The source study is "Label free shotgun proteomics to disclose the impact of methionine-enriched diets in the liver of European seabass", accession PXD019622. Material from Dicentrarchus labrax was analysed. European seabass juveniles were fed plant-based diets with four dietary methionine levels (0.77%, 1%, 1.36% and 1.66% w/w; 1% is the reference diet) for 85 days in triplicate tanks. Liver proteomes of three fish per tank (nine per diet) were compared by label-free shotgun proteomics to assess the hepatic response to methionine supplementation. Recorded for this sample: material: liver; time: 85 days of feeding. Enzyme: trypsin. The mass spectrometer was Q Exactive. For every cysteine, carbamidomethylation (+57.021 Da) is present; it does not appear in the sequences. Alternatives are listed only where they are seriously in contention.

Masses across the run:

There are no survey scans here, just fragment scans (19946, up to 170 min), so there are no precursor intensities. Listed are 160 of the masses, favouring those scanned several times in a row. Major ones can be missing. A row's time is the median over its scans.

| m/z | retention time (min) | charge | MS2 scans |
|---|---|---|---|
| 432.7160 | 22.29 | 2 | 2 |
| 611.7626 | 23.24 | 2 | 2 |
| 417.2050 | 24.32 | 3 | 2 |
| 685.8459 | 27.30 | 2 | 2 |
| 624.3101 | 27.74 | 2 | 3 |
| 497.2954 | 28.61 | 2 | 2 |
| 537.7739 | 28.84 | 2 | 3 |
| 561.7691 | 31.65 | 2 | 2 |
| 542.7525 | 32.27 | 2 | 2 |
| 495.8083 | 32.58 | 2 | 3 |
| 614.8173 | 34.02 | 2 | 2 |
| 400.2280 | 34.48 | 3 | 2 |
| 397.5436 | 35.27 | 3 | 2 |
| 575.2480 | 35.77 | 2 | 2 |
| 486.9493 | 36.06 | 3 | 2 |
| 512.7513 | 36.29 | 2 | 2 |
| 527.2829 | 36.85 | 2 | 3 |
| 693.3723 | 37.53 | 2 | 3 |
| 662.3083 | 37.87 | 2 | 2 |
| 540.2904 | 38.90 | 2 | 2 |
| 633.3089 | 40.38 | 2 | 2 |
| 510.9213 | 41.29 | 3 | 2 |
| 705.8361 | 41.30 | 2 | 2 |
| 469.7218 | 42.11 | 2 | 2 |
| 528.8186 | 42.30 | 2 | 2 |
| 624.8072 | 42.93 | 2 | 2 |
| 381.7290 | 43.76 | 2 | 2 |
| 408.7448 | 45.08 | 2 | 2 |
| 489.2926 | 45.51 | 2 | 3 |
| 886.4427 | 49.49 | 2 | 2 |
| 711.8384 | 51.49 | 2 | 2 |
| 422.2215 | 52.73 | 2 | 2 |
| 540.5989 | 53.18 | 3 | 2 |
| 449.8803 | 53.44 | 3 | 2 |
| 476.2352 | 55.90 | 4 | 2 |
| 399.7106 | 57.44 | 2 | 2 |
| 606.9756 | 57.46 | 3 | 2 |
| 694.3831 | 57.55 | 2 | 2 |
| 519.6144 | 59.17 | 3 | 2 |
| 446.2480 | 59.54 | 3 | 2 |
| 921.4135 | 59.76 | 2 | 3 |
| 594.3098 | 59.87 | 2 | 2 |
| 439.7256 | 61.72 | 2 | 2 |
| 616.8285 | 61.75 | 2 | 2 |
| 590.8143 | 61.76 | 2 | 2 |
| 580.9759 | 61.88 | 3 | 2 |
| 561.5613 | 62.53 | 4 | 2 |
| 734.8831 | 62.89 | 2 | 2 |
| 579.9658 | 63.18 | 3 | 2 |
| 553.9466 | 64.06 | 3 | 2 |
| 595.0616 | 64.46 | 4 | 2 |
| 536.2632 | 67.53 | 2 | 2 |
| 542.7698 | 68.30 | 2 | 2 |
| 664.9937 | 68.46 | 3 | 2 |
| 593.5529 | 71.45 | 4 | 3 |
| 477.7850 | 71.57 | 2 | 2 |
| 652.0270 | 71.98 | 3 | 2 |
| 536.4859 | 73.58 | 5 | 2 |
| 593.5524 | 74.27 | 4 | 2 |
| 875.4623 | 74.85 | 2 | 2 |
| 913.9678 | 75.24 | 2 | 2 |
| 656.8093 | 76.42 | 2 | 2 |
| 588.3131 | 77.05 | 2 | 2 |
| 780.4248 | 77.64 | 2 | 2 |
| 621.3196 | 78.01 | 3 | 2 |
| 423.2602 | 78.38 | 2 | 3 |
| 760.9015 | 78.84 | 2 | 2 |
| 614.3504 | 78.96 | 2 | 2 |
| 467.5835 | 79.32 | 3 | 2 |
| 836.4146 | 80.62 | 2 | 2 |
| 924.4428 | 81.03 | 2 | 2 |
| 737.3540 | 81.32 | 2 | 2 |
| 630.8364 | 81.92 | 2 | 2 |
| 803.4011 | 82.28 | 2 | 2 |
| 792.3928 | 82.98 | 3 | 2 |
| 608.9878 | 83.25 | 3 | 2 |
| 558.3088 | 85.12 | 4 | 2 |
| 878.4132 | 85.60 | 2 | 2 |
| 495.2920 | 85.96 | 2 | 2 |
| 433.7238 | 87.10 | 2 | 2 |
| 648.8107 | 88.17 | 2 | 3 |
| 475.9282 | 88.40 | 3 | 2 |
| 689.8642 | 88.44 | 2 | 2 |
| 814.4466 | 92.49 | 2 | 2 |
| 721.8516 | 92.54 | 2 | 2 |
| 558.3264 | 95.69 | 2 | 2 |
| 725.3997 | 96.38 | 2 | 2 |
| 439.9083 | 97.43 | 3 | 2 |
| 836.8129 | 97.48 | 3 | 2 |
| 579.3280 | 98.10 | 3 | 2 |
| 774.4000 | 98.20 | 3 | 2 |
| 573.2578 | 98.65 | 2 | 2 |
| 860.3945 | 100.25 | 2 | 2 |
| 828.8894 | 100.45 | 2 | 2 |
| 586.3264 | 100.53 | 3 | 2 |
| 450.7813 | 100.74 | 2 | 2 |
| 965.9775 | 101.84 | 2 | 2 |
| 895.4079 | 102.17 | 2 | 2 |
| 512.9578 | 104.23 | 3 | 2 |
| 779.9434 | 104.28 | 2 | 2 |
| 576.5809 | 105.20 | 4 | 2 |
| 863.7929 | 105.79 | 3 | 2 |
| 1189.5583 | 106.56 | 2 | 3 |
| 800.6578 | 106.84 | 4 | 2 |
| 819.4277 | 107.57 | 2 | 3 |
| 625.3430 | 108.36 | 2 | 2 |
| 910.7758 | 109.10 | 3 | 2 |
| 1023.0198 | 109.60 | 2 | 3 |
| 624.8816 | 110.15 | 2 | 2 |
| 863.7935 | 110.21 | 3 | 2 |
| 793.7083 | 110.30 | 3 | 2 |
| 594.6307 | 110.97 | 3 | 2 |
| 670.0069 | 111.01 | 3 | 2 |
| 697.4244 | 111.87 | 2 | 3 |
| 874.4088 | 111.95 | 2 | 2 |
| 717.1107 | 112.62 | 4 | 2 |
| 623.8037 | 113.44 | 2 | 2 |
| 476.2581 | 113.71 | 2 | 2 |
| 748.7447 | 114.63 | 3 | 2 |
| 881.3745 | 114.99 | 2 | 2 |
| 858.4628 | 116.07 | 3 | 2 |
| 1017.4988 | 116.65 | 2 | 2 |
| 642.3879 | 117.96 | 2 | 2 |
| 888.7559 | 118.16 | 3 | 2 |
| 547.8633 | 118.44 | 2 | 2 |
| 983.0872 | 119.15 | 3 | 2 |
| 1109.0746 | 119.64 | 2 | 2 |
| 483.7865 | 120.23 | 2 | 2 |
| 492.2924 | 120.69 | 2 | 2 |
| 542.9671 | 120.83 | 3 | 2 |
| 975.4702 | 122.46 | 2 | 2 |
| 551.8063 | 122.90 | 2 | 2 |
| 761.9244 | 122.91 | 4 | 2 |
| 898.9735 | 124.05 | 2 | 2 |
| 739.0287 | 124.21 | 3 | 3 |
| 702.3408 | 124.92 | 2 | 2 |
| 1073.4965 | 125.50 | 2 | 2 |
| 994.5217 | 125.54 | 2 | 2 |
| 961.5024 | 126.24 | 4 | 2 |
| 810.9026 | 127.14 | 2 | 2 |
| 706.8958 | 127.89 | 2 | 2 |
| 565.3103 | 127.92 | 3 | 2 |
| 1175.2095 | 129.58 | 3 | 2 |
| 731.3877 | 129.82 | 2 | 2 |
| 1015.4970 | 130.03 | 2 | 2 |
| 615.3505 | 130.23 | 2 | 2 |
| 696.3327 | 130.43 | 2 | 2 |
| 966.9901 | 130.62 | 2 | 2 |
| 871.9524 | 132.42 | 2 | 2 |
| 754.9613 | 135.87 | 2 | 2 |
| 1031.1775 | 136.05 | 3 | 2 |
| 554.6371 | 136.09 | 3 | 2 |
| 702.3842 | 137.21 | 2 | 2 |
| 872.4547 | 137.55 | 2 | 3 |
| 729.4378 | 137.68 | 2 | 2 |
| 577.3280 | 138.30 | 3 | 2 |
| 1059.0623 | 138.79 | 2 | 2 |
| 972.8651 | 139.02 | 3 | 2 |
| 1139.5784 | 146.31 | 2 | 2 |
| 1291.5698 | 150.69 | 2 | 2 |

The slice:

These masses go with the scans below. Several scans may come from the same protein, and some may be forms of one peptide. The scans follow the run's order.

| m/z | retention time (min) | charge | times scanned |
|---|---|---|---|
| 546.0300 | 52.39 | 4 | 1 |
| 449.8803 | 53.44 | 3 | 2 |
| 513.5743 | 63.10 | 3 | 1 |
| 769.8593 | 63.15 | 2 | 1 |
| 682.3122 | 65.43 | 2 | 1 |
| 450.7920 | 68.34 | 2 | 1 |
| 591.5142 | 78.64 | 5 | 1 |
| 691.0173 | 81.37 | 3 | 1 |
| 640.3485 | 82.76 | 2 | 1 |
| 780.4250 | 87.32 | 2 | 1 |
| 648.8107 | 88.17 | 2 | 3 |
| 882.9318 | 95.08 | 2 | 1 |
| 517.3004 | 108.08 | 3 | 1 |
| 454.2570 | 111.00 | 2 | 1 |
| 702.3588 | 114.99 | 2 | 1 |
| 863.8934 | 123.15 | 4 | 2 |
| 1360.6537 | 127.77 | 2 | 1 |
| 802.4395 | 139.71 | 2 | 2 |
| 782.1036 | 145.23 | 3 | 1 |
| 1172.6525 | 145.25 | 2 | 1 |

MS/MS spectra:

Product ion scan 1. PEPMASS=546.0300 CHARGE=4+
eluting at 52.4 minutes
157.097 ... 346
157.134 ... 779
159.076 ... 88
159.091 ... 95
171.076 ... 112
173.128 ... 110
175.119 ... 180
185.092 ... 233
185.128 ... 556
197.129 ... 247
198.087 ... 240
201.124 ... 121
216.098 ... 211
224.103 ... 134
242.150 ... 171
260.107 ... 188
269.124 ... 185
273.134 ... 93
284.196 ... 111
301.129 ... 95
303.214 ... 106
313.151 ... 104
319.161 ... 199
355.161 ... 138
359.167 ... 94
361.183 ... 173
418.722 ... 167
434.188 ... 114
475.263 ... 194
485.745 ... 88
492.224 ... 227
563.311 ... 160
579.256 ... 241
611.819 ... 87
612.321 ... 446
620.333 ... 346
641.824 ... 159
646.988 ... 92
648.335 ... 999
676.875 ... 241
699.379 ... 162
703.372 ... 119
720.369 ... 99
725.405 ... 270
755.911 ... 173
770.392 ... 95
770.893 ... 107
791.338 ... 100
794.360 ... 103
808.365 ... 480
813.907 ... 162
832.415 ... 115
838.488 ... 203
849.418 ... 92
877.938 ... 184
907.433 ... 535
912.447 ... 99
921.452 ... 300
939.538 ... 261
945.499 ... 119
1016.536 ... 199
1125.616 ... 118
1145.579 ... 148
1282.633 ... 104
Assignments: none made
Best candidate: no confident match
Part of the spectrum fits: GASAINWTLIHGDRK/3 at m/z 546.96, with b3 216.098, y2 303.214, y4 475.263, y5 612.321, y6 725.405, y7 838.488, y8 939.538, y9 1125.616

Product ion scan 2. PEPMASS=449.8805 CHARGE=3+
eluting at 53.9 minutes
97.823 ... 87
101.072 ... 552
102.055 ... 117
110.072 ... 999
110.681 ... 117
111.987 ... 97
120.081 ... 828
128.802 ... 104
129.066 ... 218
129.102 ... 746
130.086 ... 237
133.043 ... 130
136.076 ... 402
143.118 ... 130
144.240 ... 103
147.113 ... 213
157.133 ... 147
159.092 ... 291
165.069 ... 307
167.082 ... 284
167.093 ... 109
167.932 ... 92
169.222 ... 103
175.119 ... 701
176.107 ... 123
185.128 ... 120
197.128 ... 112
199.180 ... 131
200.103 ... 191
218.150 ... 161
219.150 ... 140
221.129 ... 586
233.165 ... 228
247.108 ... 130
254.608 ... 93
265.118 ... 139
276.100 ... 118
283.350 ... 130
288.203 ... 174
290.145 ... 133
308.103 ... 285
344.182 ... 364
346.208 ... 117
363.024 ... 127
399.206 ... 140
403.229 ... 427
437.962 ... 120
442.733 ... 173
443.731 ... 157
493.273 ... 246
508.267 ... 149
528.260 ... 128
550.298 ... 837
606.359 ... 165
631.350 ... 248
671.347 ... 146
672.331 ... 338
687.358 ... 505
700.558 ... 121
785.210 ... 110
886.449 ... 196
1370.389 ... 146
Assignments: {"175.119": "y1 +R", "290.145": "y2 +D", "403.229": "y3 +I", "550.298": "y4 +F", "687.358": "y5 +H", "344.182": "y5^2+", "886.449": "y7 +AQ", "443.731": "y7^2+", "276.100": "b2 +M(+15.99)Q", "399.206": "y6-18^2+", "528.260": "y8-17^2+", "101.072": "Imm-Q", "110.072": "Imm-H", "120.081": "Imm-F", "159.092": "Imm-W"}
Best candidate: M(+15.99)QWAQHFIDR, 0.99

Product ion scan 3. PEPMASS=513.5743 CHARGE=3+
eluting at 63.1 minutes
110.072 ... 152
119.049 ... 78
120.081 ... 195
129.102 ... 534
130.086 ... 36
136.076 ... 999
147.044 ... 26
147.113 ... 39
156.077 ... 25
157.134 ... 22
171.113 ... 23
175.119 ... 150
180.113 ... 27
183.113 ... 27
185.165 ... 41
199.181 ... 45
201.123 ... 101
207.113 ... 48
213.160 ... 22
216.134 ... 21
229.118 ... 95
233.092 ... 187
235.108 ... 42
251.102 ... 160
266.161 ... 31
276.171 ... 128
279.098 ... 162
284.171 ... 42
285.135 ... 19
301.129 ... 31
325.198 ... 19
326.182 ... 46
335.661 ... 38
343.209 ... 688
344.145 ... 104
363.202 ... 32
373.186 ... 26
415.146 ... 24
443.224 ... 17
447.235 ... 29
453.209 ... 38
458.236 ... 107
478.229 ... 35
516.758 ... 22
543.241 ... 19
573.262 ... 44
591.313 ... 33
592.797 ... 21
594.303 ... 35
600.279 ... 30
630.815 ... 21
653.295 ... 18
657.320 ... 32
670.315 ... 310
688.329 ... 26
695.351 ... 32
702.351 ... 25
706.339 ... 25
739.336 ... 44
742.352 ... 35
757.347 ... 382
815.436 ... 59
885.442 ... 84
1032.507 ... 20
Assignments: {"175.119": "y1 +R", "343.209": "y3 +PA", "458.236": "y4 +D", "573.262": "y5 +D", "670.315": "y6 +P", "335.661": "y6^2+", "757.347": "y7 +S", "885.442": "y8 +K", "443.224": "y8^2+", "1032.507": "y9 +F", "516.758": "y9^2+", "630.815": "y11^2+ +LD", "688.329": "y12^2+ +D", "279.098": "b2 +YD", "325.198": "y3-18", "326.182": "y3-17", "653.295": "y6-17", "739.336": "y7-18", "251.102": "a2", "201.123": "int(DL-28)", "216.134": "int(KS)", "229.118": "int(DL)", "276.171": "int(FK)", "344.145": "int(DLD)", "363.202": "int(FKS)", "415.146": "int(SPDD)", "478.229": "int(DFKS)", "120.081": "Imm-F", "136.076": "Imm-Y"}
Best candidate: YDLDFKSPDDPAR, 0.99

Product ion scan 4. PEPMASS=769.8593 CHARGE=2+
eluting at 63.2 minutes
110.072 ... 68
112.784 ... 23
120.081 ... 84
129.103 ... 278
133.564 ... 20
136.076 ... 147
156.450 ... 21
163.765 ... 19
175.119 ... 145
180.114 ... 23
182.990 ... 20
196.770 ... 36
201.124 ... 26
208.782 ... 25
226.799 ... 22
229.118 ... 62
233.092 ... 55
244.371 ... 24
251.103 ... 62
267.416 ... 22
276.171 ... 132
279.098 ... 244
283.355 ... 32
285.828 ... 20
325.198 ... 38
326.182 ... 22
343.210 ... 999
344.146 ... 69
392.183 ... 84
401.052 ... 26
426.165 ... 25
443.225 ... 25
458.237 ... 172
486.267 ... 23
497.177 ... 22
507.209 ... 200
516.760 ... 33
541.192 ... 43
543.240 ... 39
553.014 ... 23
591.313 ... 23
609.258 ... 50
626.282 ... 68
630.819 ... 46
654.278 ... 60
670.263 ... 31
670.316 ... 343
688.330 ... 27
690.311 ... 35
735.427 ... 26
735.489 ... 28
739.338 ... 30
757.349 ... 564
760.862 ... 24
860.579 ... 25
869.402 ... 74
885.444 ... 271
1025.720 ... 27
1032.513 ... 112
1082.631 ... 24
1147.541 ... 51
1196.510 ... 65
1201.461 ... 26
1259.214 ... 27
The same neutral mass as scan 3, at another charge and at about the same time. Shared peaks include scan 3's y6, y7, y8, y8^2+, y9, y9^2+, y11^2+ and y12^2+.
Assignments: {"175.119": "y1 +R", "343.210": "y3 +PA", "458.237": "y4 +D", "670.316": "y6 +PD", "757.349": "y7 +S", "885.444": "y8 +K", "443.225": "y8^2+", "1032.513": "y9 +F", "516.760": "y9^2+", "1147.541": "y10 +D", "630.819": "y11^2+ +L", "688.330": "y12^2+ +D", "279.098": "b2 +YD", "392.183": "b3 +L", "507.209": "b4 +D", "654.278": "b5 +F", "869.402": "b7 +KS", "1196.510": "b10 +PDD", "325.198": "y3-18", "326.182": "y3-17", "739.338": "y7-18", "251.103": "a2", "626.282": "a5", "760.862": "parent-18^2+", "201.124": "int(DL-28)", "229.118": "int(DL)", "276.171": "int(FK)", "344.146": "int(DLD)", "120.081": "Imm-F", "136.076": "Imm-Y"}
Best candidate: YDLDFKSPDDPAR, 0.99

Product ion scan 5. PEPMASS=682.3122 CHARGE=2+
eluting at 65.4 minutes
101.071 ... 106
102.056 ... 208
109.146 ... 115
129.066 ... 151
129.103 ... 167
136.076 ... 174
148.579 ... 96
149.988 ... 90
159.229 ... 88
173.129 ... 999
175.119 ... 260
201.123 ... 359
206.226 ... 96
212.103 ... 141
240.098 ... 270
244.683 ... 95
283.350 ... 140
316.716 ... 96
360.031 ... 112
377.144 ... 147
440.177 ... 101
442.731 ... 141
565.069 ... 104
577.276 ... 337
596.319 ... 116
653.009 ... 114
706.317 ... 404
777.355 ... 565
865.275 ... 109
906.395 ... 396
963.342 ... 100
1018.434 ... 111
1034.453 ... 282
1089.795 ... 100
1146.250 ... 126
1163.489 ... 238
Assignments: {"175.119": "y1 +R", "577.276": "y4 +CLE", "706.317": "y5 +E", "777.355": "y6 +A", "906.395": "y7 +E", "1034.453": "y8 +Q", "1163.489": "y9 +E", "201.123": "b2 +SL", "173.129": "a2", "101.071": "Imm-Q", "102.056": "Imm-E"}
Best candidate: SLEQEAECLER, 0.99

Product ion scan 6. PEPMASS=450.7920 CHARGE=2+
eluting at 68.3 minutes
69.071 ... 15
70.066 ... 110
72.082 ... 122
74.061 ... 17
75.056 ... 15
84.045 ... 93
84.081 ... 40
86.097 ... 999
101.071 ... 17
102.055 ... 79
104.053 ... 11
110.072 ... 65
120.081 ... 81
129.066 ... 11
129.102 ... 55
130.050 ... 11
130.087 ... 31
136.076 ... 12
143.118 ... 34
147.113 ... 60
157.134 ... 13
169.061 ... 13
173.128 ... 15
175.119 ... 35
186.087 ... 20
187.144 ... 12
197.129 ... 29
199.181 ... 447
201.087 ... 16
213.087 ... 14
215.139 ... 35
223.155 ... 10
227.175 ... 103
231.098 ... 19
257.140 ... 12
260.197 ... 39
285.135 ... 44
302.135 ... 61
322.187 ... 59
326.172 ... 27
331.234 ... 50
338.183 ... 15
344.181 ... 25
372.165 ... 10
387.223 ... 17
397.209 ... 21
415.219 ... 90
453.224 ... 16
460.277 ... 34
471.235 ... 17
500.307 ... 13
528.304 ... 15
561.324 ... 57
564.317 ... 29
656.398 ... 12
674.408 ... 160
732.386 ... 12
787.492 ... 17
Assignments: {"147.113": "y1 +K", "260.197": "y2 +I", "331.234": "y3 +A", "460.277": "y4 +E", "561.324": "y5 +T", "674.408": "y6 +L", "787.492": "y7 +I", "227.175": "b2 +LI", "129.102": "y1-18", "130.087": "y1-17", "656.398": "y6-18", "199.181": "a2", "187.144": "int(LT-28)", "197.129": "int(LT-18)", "201.087": "int(EA)", "213.087": "int(TE-18)", "215.139": "int(LT)", "231.098": "int(TE)", "302.135": "int(TEA)", "326.172": "int(LTE-18)", "344.181": "int(LTE)", "415.219": "int(LTEA)", "74.061": "Imm-T", "84.045": "Imm-E-18", "84.081": "Imm-K-17", "86.097": "Imm-L/I", "102.055": "Imm-E"}
Best candidate: LILTEAIK, 0.99

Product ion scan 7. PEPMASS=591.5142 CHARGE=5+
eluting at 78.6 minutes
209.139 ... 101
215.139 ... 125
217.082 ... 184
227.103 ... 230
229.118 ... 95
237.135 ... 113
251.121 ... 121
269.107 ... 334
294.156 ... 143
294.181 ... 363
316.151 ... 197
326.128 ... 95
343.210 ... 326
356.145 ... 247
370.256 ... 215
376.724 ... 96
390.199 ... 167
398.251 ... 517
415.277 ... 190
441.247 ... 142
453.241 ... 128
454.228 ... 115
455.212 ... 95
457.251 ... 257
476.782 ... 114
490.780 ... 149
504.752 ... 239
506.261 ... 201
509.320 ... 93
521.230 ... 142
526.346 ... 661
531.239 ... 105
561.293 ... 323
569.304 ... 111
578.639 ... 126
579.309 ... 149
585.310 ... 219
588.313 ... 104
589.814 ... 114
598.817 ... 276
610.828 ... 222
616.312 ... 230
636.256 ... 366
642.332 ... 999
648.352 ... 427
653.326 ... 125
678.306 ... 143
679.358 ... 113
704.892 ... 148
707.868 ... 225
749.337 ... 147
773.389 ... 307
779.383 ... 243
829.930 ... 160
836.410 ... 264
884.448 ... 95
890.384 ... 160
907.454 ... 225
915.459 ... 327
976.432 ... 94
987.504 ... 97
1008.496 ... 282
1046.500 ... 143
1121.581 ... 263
Assignments: {"343.210": "y3 +PAR", "457.251": "y4 +N", "585.310": "y5 +Q", "642.332": "y6 +G", "779.383": "y7 +H", "390.199": "y7^2+", "836.410": "y8 +G", "907.454": "y9 +A", "454.228": "y9^2+", "1008.496": "y10 +T", "504.752": "y10^2+", "1121.581": "y11 +L", "561.293": "y11^2+", "610.828": "y12^2+ +V", "679.358": "y13^2+ +H", "453.241": "y13^3+", "707.868": "y14^2+ +G", "773.389": "y15^2+ +M", "829.930": "y16^2+ +I", "987.504": "y19^2+ +SEV", "398.251": "b4", "526.346": "b5 +K", "376.724": "b7^2+ +PE", "441.247": "b8^2+ +E", "490.780": "b9^2+ +V", "598.817": "b11^2+ +SE", "648.352": "b12^2+ +V", "704.892": "b13^2+ +I", "578.639": "b16^3+ +MGH", "509.320": "b5-17", "589.814": "b11-18^2+", "370.256": "a4", "209.139": "int(HV-28)", "215.139": "int(LT)", "217.082": "int(SE)", "227.103": "int(PE)", "229.118": "int(EV)", "237.135": "int(HV)", "294.156": "int(GHV)", "316.151": "int(EVS)", "326.128": "int(MGH)", "356.145": "int(PEE)", "455.212": "int(PEEV)"}
Best candidate: RAAVKPEEVSEVIMGHVLTAGHGQNPAR, 0.99
Probable second peptide in the scan: KGADIMYSGTIDCWR/3 at m/z 591.61, with y3 521.230, b6 616.312, y4 636.256, y5 749.337

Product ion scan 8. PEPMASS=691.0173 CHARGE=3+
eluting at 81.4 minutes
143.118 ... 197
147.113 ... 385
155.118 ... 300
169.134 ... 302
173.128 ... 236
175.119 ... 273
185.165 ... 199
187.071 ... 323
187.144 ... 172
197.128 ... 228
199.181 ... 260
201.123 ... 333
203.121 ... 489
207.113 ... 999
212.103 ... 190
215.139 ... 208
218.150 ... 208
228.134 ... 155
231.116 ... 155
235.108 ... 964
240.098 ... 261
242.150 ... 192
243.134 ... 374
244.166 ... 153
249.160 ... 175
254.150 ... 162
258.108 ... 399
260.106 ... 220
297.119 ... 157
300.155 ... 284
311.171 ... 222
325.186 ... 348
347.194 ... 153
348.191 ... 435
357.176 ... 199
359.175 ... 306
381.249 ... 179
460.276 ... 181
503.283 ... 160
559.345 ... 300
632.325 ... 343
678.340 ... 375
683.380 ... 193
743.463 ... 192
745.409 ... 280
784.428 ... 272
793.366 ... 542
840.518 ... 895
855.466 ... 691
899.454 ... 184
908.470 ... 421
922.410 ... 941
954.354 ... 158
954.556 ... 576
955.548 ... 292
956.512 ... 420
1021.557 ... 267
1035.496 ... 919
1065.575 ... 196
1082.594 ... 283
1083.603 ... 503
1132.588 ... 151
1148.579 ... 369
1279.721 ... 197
Assignments: {"147.113": "y1 +K", "683.380": "y6", "784.428": "y7 +T", "855.466": "y8 +A", "1082.594": "y10 +QV", "187.071": "b2 +EG", "258.108": "b3 +A", "357.176": "b4 +V", "1065.575": "y10-17", "240.098": "b3-18"}
Best candidate: EGAVSFDSPVQVATLQSAHK, 0.90
Probable second peptide in the scan: ADIENPAIVIEAK/2 at m/z 691.88, with y2 218.150, b3 300.155, y3 347.194, y4 460.276, y5 559.345, y7 743.463, y8 840.518, y9 954.556, y10 1083.603

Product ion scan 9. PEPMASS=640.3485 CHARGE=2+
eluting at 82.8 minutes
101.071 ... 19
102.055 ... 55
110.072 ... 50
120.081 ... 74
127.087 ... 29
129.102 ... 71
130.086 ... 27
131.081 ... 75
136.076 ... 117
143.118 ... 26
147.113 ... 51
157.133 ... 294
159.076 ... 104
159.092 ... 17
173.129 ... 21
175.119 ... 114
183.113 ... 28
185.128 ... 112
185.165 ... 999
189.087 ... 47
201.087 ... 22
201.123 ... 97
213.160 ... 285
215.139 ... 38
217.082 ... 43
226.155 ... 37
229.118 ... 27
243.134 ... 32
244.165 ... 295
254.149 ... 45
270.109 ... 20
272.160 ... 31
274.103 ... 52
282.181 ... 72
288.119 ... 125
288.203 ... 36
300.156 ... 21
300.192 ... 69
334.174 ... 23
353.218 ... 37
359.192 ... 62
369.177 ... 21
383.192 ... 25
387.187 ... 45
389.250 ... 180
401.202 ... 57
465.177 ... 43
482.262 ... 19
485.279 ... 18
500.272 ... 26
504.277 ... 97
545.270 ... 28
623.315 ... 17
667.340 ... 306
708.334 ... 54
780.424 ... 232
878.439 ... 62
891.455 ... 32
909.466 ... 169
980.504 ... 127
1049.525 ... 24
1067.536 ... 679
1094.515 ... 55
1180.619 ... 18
Assignments: {"175.119": "y1 +R", "288.203": "y2 +I", "389.250": "y3 +T", "504.277": "y4 +D", "667.340": "y5 +Y", "334.174": "y5^2+", "780.424": "y6 +I", "909.466": "y7 +E", "980.504": "y8 +A", "1067.536": "y9 +S", "1180.619": "y10 +I", "213.160": "b2 +VI", "300.192": "b3 +S", "500.272": "b5 +AE", "1049.525": "y9-18", "282.181": "b3-18", "353.218": "b4-18", "482.262": "b5-18", "185.165": "a2", "131.081": "int(SA-28)", "159.076": "int(SA)", "173.129": "int(IS-28)", "183.113": "int(IS-18)", "189.087": "int(DT-28)", "201.087": "int(AE)", "201.123": "int(IS)", "215.139": "int(TI)", "217.082": "int(DT)", "243.134": "int(EI)", "254.149": "int(ISA-18)", "270.109": "int(SAE-18)", "272.160": "int(ISA)", "288.119": "int(SAE)", "401.202": "int(ISAE)", "102.055": "Imm-E", "136.076": "Imm-Y"}
Best candidate: VISAEIYDTIR, 0.99

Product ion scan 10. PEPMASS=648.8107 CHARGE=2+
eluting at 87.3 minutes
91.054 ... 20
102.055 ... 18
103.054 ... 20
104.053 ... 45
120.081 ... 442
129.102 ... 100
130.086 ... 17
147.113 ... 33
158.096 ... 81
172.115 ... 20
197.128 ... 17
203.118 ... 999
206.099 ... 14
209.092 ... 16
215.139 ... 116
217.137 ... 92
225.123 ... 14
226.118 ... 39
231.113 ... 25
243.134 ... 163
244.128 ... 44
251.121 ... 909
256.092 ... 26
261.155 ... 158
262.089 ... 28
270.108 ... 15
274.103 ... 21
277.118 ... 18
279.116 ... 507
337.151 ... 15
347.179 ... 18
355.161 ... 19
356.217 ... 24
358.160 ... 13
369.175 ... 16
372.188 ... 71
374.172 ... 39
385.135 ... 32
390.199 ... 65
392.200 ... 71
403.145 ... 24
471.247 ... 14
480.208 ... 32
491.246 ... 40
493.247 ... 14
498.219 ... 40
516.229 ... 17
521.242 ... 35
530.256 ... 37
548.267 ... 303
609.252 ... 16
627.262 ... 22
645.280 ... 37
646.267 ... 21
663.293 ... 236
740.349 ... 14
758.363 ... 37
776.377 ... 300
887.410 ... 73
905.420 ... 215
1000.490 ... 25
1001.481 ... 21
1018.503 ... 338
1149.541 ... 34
Assignments: {"147.113": "y1 +K", "261.155": "y2 +N", "390.199": "y3 +E", "491.246": "y4 +T", "548.267": "y5 +G", "663.293": "y6 +D", "776.377": "y7 +L", "905.420": "y8 +E", "1018.503": "y9 +L", "1149.541": "y10 +M", "279.116": "b2 +FM", "392.200": "b3 +L", "521.242": "b4 +E", "129.102": "y1-18", "130.086": "y1-17", "244.128": "y2-17", "372.188": "y3-18", "530.256": "y5-18", "645.280": "y6-18", "646.267": "y6-17", "758.363": "y7-18", "887.410": "y8-18", "1000.490": "y9-18", "1001.481": "y9-17", "251.121": "a2", "493.247": "a4", "215.139": "int(LE-28)", "225.123": "int(LE-18)", "243.134": "int(LE)", "256.092": "int(DGT-18)", "274.103": "int(DGT)", "356.217": "int(LEL)", "358.160": "int(ELD)", "374.172": "int(MLE)", "403.145": "int(DGTE)", "471.247": "int(LELD)", "102.055": "Imm-E", "104.053": "Imm-M", "120.081": "Imm-F"}
Best candidate: FMLELDGTENK, 0.99

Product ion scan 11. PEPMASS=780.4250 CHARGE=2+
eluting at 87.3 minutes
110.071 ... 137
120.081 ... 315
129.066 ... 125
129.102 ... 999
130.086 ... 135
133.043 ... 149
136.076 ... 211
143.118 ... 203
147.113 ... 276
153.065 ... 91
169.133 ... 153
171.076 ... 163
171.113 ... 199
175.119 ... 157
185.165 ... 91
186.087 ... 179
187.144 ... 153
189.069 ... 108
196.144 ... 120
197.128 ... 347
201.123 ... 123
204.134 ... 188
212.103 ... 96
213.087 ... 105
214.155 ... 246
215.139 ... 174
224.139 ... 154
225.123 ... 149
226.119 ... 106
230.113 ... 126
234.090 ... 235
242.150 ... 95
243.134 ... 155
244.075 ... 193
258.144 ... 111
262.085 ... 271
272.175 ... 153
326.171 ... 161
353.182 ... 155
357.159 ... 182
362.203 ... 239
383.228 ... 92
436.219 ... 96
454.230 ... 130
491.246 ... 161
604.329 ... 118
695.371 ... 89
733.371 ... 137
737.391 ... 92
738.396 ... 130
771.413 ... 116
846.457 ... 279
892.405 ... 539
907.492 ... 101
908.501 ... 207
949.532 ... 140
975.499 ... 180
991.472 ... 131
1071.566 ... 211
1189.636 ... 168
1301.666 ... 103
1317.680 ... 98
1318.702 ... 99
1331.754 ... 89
Assignments: none made
Best candidate: none found

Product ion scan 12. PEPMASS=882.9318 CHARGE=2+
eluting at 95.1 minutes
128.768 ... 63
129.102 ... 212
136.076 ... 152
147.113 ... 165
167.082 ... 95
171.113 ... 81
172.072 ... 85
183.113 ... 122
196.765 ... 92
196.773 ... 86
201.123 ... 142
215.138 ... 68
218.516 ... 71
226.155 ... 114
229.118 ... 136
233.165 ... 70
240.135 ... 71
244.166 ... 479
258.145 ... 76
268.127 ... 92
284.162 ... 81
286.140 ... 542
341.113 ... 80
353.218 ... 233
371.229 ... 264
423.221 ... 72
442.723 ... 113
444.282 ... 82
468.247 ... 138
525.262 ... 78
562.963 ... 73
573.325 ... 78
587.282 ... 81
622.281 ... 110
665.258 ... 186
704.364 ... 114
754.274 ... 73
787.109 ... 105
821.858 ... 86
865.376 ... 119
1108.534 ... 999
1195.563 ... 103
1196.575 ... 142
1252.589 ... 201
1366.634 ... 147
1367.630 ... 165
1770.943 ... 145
Assignments: {"147.113": "y1 +K", "244.166": "y2 +P", "444.282": "y4 +SL", "573.325": "y5 +E", "704.364": "y6 +M", "1108.534": "y10", "1195.563": "y11 +S", "1252.589": "y12 +G", "1366.634": "y13 +N", "229.118": "b2 +LD", "286.140": "b3 +G", "129.102": "y1-18", "226.155": "y2-18", "268.127": "b3-18", "201.123": "a2", "258.145": "a3", "171.113": "int(GL)", "172.072": "int(NG)", "665.258": "int(PSGYME)", "136.076": "Imm-Y", "1196.575": "y11 isotope", "1367.630": "y13 isotope"}
Best candidate: LDGLNGSPSGYMESLPK, 0.99

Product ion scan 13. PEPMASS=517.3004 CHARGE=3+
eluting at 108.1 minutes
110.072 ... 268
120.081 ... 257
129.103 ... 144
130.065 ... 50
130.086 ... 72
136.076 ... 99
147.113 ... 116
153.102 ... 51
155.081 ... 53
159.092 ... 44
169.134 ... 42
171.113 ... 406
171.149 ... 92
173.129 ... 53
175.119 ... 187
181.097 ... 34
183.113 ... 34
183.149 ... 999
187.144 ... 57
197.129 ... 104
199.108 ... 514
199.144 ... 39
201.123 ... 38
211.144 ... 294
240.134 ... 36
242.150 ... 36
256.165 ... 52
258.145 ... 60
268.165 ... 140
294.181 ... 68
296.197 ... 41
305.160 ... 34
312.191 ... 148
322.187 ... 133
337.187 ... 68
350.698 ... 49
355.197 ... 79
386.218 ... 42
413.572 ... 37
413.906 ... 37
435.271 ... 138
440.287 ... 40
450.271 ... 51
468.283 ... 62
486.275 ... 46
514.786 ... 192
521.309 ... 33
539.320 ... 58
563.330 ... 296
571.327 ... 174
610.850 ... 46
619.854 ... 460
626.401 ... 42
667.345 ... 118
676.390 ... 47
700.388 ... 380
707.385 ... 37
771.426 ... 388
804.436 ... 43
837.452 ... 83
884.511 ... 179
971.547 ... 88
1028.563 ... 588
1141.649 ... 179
Assignments: {"175.119": "y1 +R", "322.187": "y2 +F", "435.271": "y3 +I", "563.330": "y4 +Q", "700.388": "y5 +H", "350.698": "y5^2+", "771.426": "y6 +A", "386.218": "y6^2+", "884.511": "y7 +L", "971.547": "y8 +S", "486.275": "y8^2+", "1028.563": "y9 +G", "514.786": "y9^2+", "1141.649": "y10 +L", "571.327": "y10^2+", "619.854": "y11^2+ +P", "413.572": "y11^3+", "676.390": "y12^2+ +I", "199.108": "b2 +TP", "312.191": "b3 +I", "305.160": "y2-17", "610.850": "y11-18^2+", "181.097": "b2-18", "294.181": "b3-18", "171.113": "a2", "173.129": "int(SL-28)", "183.113": "int(SL-18)", "183.149": "int(PI-28)", "201.123": "int(SL)", "211.144": "int(PI)", "240.134": "int(LGS-18)", "242.150": "int(QI)", "258.145": "int(LGS)", "268.165": "int(PLG)", "355.197": "int(PLGS)", "468.283": "int(PLGSL)", "539.320": "int(PLGSLA)", "110.072": "Imm-H", "120.081": "Imm-F", "413.906": "y11^3+ isotope"}
Best candidate: TPIPLGSLAHQIFR, 0.99

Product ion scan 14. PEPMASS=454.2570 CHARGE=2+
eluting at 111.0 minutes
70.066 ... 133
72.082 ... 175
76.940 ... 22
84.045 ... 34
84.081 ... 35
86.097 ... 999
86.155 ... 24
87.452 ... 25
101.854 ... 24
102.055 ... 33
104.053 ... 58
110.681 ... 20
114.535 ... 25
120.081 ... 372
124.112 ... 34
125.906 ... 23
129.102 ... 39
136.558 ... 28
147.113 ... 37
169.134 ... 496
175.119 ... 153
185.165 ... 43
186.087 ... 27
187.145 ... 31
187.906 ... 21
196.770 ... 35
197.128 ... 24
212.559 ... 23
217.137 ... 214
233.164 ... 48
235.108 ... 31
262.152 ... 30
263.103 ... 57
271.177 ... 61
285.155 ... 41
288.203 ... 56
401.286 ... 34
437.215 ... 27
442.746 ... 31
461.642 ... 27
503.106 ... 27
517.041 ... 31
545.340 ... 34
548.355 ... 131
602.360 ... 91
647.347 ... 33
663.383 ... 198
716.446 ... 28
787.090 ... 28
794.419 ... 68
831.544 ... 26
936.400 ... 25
Assignments: {"175.119": "y1 +R", "288.203": "y2 +L", "401.286": "y3 +L", "548.355": "y4 +F", "663.383": "y5 +D", "794.419": "y6 +M", "271.177": "y2-17", "217.137": "a2", "235.108": "int(DF-28)", "263.103": "int(DF)", "86.097": "Imm-L/I", "104.053": "Imm-M", "120.081": "Imm-F"}
Best candidate: LMDFLLR, 0.99

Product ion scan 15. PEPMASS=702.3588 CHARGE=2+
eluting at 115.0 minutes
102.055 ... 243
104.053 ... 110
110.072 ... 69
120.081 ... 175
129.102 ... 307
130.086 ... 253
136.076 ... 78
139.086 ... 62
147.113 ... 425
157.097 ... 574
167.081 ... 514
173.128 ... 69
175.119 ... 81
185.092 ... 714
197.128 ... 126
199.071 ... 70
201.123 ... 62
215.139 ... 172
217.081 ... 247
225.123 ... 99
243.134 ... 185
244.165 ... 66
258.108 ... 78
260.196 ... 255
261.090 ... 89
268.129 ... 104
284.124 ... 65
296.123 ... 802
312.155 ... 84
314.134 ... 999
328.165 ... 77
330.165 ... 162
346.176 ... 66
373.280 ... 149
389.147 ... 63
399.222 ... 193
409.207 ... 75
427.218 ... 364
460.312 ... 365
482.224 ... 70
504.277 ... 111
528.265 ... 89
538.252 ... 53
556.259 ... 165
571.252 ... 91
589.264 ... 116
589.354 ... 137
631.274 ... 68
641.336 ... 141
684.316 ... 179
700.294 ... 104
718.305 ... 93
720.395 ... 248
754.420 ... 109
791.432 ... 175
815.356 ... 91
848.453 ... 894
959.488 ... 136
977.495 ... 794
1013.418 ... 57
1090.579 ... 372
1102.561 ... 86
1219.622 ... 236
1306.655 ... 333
Assignments: {"147.113": "y1 +K", "260.196": "y2 +I", "373.280": "y3 +L", "460.312": "y4 +S", "589.354": "y5 +E", "720.395": "y6 +M", "791.432": "y7 +A", "848.453": "y8 +G", "977.495": "y9 +E", "1090.579": "y10 +L", "1219.622": "y11 +E", "1306.655": "y12 +S", "185.092": "b2 +PS", "314.134": "b3 +E", "427.218": "b4 +L", "556.259": "b5 +E", "684.316": "b7 +GA", "815.356": "b8 +M", "129.102": "y1-18", "130.086": "y1-17", "959.488": "y9-18", "167.081": "b2-18", "296.123": "b3-18", "409.207": "b4-18", "538.252": "b5-18", "1013.418": "b10-18", "157.097": "a2", "399.222": "a4", "528.265": "a5", "173.128": "int(SL-28)", "199.071": "int(SE-18)", "201.123": "int(SL)", "215.139": "int(EL-28)", "217.081": "int(SE)", "225.123": "int(EL-18)", "243.134": "int(EL)", "258.108": "int(EGA)", "261.090": "int(ME)", "312.155": "int(SEL-18)", "330.165": "int(SEL)", "389.147": "int(EGAM)", "102.055": "Imm-E", "104.053": "Imm-M"}
Best candidate: PSELEGAMESLIK, 0.99

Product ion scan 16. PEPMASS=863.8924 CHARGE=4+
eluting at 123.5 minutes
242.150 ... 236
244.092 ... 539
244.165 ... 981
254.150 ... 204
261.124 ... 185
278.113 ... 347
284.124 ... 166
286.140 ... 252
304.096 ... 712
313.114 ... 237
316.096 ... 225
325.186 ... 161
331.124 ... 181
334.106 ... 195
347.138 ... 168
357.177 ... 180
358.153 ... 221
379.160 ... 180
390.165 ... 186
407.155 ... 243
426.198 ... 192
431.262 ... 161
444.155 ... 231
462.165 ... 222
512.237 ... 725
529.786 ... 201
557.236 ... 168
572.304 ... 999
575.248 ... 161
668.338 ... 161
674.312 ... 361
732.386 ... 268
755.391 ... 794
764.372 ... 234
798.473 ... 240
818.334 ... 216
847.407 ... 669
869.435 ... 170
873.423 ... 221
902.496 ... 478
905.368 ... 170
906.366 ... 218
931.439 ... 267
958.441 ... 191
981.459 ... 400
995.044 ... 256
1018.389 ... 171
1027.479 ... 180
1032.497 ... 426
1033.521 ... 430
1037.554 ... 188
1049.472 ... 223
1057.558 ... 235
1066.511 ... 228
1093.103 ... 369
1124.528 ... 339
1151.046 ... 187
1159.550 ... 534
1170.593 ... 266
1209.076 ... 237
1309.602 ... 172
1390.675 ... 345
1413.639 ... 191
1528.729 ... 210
Assignments: {"431.262": "y4", "732.386": "y7 +TAE", "902.496": "y9 +GI", "1170.593": "y11 +HM", "1390.675": "y13 +GY", "764.372": "y14^2+ +H", "873.423": "y16^2+ +AF", "981.459": "y18^2+ +TD", "1066.511": "y20^2+ +GL", "1159.550": "y22^2+ +AD", "1209.076": "y23^2+ +V", "304.096": "b3 +MGD", "462.165": "b5 +AS", "575.248": "b6 +L", "818.334": "b8 +QD", "905.368": "b9 +S", "1309.602": "y25-17^2+", "444.155": "b5-18", "557.236": "b6-18", "1018.389": "b10-18", "244.092": "int(GDA)", "286.140": "int(VAD)", "313.114": "int(QDS-18)", "316.096": "int(DSM-18)", "331.124": "int(QDS)", "334.106": "int(DSM)", "357.177": "int(LQD)", "358.153": "int(HGY)"}
Best candidate: MGDASLQDSMVADGLTDAFHGYHMGITAENVAK, 0.99

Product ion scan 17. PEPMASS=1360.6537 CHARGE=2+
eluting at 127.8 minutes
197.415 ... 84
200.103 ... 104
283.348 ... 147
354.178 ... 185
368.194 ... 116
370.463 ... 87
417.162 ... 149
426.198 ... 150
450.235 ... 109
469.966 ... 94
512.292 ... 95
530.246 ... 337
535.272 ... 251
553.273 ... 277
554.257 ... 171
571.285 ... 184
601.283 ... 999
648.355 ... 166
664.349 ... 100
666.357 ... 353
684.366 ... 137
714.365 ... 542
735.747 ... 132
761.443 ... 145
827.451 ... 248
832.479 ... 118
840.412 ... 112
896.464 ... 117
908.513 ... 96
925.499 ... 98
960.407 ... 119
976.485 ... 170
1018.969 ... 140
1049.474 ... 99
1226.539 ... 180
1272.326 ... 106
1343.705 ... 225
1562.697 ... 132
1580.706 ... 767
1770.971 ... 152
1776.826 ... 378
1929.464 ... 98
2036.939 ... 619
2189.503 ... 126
Assignments: {"1226.539": "y11", "1580.706": "y14 +PAW", "1776.826": "y16 +PV", "2036.939": "y18 +PY", "1018.969": "y18^2+", "200.103": "b2 +QA", "571.285": "b7", "684.366": "b8 +I", "1562.697": "y14-18", "368.194": "b4-18", "426.198": "b5-17", "553.273": "b7-18", "554.257": "b7-17", "666.357": "b8-18"}
Best candidate: QASVGAGIPYPVPAWSCQMVCGSGLK, 0.60

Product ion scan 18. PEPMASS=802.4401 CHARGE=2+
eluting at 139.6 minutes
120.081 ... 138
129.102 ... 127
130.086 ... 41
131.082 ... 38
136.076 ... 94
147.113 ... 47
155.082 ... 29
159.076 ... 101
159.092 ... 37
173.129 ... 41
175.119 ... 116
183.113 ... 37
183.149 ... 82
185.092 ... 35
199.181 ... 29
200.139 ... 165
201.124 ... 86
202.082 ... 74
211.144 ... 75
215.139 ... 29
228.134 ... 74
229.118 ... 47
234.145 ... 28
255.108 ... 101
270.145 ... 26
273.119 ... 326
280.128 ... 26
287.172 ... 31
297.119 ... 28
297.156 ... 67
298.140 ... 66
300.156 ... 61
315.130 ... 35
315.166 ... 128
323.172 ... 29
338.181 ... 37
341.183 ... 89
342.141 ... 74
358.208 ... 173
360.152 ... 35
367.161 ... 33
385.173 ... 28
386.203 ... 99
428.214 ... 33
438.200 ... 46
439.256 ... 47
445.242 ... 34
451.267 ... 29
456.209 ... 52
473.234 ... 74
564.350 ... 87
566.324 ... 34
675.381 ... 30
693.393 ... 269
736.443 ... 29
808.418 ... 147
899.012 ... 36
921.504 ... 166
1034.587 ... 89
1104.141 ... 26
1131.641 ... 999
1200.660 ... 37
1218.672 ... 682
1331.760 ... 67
Assignments: {"175.119": "y1 +R", "338.181": "y2 +Y", "451.267": "y3 +L", "564.350": "y4 +L", "693.393": "y5 +E", "808.418": "y6 +D", "921.504": "y7 +L", "1034.587": "y8 +I", "1131.641": "y9 +P", "566.324": "y9^2+", "1218.672": "y10 +S", "1331.760": "y11 +I", "159.076": "b2 +AS", "273.119": "b3 +N", "386.203": "b4 +I", "473.234": "b5 +S", "675.381": "y5-18", "1200.660": "y10-18", "255.108": "b3-18", "456.209": "b5-17", "131.082": "a2", "358.208": "a4", "445.242": "a5", "173.129": "int(IS-28)", "183.113": "int(IS-18)", "183.149": "int(PI-28)", "185.092": "int(SP)", "200.139": "int(NI-28)", "201.124": "int(IS)", "202.082": "int(SN)", "211.144": "int(PI)", "228.134": "int(NI)", "229.118": "int(LD)", "297.156": "int(SNI-18)", "315.166": "int(SNI)", "439.256": "int(PILD)", "136.076": "Imm-Y"}
Best candidate: ASNISPILDELLYR, 0.99

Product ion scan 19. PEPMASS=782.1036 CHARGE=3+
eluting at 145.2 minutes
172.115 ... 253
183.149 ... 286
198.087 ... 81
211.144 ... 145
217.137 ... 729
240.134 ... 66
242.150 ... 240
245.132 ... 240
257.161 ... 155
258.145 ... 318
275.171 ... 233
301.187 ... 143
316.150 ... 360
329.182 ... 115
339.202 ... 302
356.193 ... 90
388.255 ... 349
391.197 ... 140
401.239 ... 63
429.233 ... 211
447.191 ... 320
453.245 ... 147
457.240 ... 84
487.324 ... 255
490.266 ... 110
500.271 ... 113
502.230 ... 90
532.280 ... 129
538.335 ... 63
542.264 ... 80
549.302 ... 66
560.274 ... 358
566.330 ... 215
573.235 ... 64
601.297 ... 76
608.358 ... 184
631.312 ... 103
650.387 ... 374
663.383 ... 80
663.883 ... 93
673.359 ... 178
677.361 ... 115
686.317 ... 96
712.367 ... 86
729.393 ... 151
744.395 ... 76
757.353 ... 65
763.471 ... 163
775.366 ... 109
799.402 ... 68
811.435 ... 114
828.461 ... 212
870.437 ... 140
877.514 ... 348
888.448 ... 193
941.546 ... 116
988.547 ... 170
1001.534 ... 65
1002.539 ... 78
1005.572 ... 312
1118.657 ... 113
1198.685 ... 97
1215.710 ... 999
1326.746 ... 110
Assignments: {"275.171": "y2 +QK", "388.255": "y3 +I", "487.324": "y4 +V", "650.387": "y5 +Y", "763.471": "y6 +L", "877.514": "y7 +N", "1005.572": "y8 +Q", "1118.657": "y9 +L", "1215.710": "y10 +P", "608.358": "y10^2+", "245.132": "b2 +MI", "447.191": "b4 +SD", "560.274": "b5 +L", "673.359": "b6 +I", "744.395": "b7 +A", "888.448": "b9 +SG", "1001.534": "b10 +I", "257.161": "y2-18", "258.145": "y2-17", "988.547": "y8-17", "1198.685": "y10-17", "1326.746": "y11-17", "542.264": "b5-18", "870.437": "b9-18", "217.137": "a2", "532.280": "a5", "183.149": "int(PL-28)", "211.144": "int(PL)", "242.150": "int(IQ)", "316.150": "int(ISD)", "329.182": "int(IASG)", "339.202": "int(IQP)", "356.193": "int(LQN)", "391.197": "int(NLY)", "429.233": "int(ISDL)", "453.245": "int(PLQN)", "490.266": "int(NLYV)", "566.330": "int(PLQNL)", "729.393": "int(PLQNLY)", "1002.539": "b10 isotope"}
Best candidate: MISDLIASGIQPLQNLYVIQK, 0.99

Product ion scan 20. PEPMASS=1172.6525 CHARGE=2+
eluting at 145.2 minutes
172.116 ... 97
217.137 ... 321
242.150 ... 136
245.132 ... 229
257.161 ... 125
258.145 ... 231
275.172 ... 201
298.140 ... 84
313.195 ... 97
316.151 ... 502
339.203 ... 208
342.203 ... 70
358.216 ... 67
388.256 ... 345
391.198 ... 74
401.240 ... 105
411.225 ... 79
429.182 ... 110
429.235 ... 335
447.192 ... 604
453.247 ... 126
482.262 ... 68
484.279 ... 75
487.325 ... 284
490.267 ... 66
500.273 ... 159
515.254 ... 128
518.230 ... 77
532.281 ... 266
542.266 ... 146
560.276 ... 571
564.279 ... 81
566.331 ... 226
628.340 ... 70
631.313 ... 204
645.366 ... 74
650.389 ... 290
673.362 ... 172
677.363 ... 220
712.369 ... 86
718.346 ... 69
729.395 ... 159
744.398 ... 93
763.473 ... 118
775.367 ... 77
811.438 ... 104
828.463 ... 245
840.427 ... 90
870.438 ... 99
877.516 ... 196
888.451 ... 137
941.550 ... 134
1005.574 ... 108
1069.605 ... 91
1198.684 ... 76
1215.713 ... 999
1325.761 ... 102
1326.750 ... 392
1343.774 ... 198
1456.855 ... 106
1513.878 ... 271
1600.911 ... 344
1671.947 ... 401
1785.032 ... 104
The same neutral mass as scan 19, in a different charge state and at about the same time. The peaks in common include scan 19's y2, y3, y4, y5, y6, y7, y8 and y10.
Assignments: {"275.172": "y2 +QK", "388.256": "y3 +I", "487.325": "y4 +V", "650.389": "y5 +Y", "763.473": "y6 +L", "877.516": "y7 +N", "1005.574": "y8 +Q", "1215.713": "y10 +PL", "1343.774": "y11 +Q", "1456.855": "y12 +I", "1513.878": "y13 +G", "1600.911": "y14 +S", "1671.947": "y15 +A", "1785.032": "y16 +I", "245.132": "b2 +MI", "447.192": "b4 +SD", "560.276": "b5 +L", "673.362": "b6 +I", "744.398": "b7 +A", "888.451": "b9 +SG", "257.161": "y2-18", "258.145": "y2-17", "1198.684": "y10-17", "1326.750": "y11-17", "429.182": "b4-18", "542.266": "b5-18", "870.438": "b9-18", "217.137": "a2", "532.281": "a5", "645.366": "a6", "242.150": "int(IQ)", "298.140": "int(ISD-18)", "316.151": "int(ISD)", "339.203": "int(IQP)", "342.203": "int(DLI)", "391.198": "int(NLY)", "429.235": "int(ISDL)", "453.247": "int(PLQN)", "490.267": "int(NLYV)", "566.331": "int(PLQNL)", "729.395": "int(PLQNLY)"}
Best candidate: MISDLIASGIQPLQNLYVIQK, 0.99

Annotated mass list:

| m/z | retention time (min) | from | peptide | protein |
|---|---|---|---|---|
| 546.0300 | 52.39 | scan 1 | not assigned | - |
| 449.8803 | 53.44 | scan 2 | M(+15.99)QWAQHFIDR | gstz1 |
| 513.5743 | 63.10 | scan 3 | YDLDFKSPDDPAR | Beta-enolase (A0A8C4E093) |
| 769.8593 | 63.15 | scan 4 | YDLDFKSPDDPAR | Beta-enolase (A0A8C4E093) |
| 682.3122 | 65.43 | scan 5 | SLEQEAECLER | abcg8 |
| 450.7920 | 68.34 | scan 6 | LILTEAIK | dnajc11a |
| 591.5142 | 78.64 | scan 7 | RAAVKPEEVSEVIMGHVLTAGHGQNPAR | Acetyl-CoA acetyltransferase 2 (A0A8C4HHW6) |
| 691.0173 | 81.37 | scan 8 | EGAVSFDSPVQVATLQSAHK | washc2c |
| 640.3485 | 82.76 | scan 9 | VISAEIYDTIR | pycard |
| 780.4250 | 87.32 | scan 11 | not assigned | - |
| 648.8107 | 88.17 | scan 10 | FMLELDGTENK | Beta-enolase (A0A8C4E093) |
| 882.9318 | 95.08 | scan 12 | LDGLNGSPSGYMESLPK | nap1l1 |
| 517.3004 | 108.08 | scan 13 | TPIPLGSLAHQIFR | hibadha |
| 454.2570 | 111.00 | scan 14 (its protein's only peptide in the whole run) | LMDFLLR | rmc1 (rests on one peptide) |
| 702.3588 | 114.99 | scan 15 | PSELEGAMESLIK | s100a10a |
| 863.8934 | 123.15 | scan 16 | MGDASLQDSMVADGLTDAFHGYHMGITAENVAK | Acetyl-CoA acetyltransferase 2 (A0A8C4HHW6) |
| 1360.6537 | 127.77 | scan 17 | QASVGAGIPYPVPAWSCQMVCGSGLK (uncertain) | Acetyl-CoA acetyltransferase 2 (A0A8C4HHW6), if the peptide is right |
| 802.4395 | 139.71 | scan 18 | ASNISPILDELLYR | pycard |
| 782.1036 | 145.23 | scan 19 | MISDLIASGIQPLQNLYVIQK | gstz1 |
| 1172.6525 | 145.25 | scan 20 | MISDLIASGIQPLQNLYVIQK | gstz1 |

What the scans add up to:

- Scans 2, 19 and 20: 2 peptides of Maleylacetoacetate isomerase (gstz1, A0A8P4G375). These scans cover residues 102-122 and 128-137 of its 216 residues.
- Scans 3, 4 and 10: 2 peptides of Beta-enolase (A0A8C4E093). These scans cover residues 120-130 and 284-296 of its 478 residues.
- Scans 7 and 16: 2 peptides of Acetyl-CoA acetyltransferase 2 (A0A8C4HHW6). These scans cover residues 44-71 and 137-169 of its 397 residues. Scan 17 may belong here too.
- Scans 9 and 18: 2 peptides of PYD and CARD domain containing (pycard, A0A8P4KMA8). These scans cover residues 131-144 and 146-156 of its 201 residues.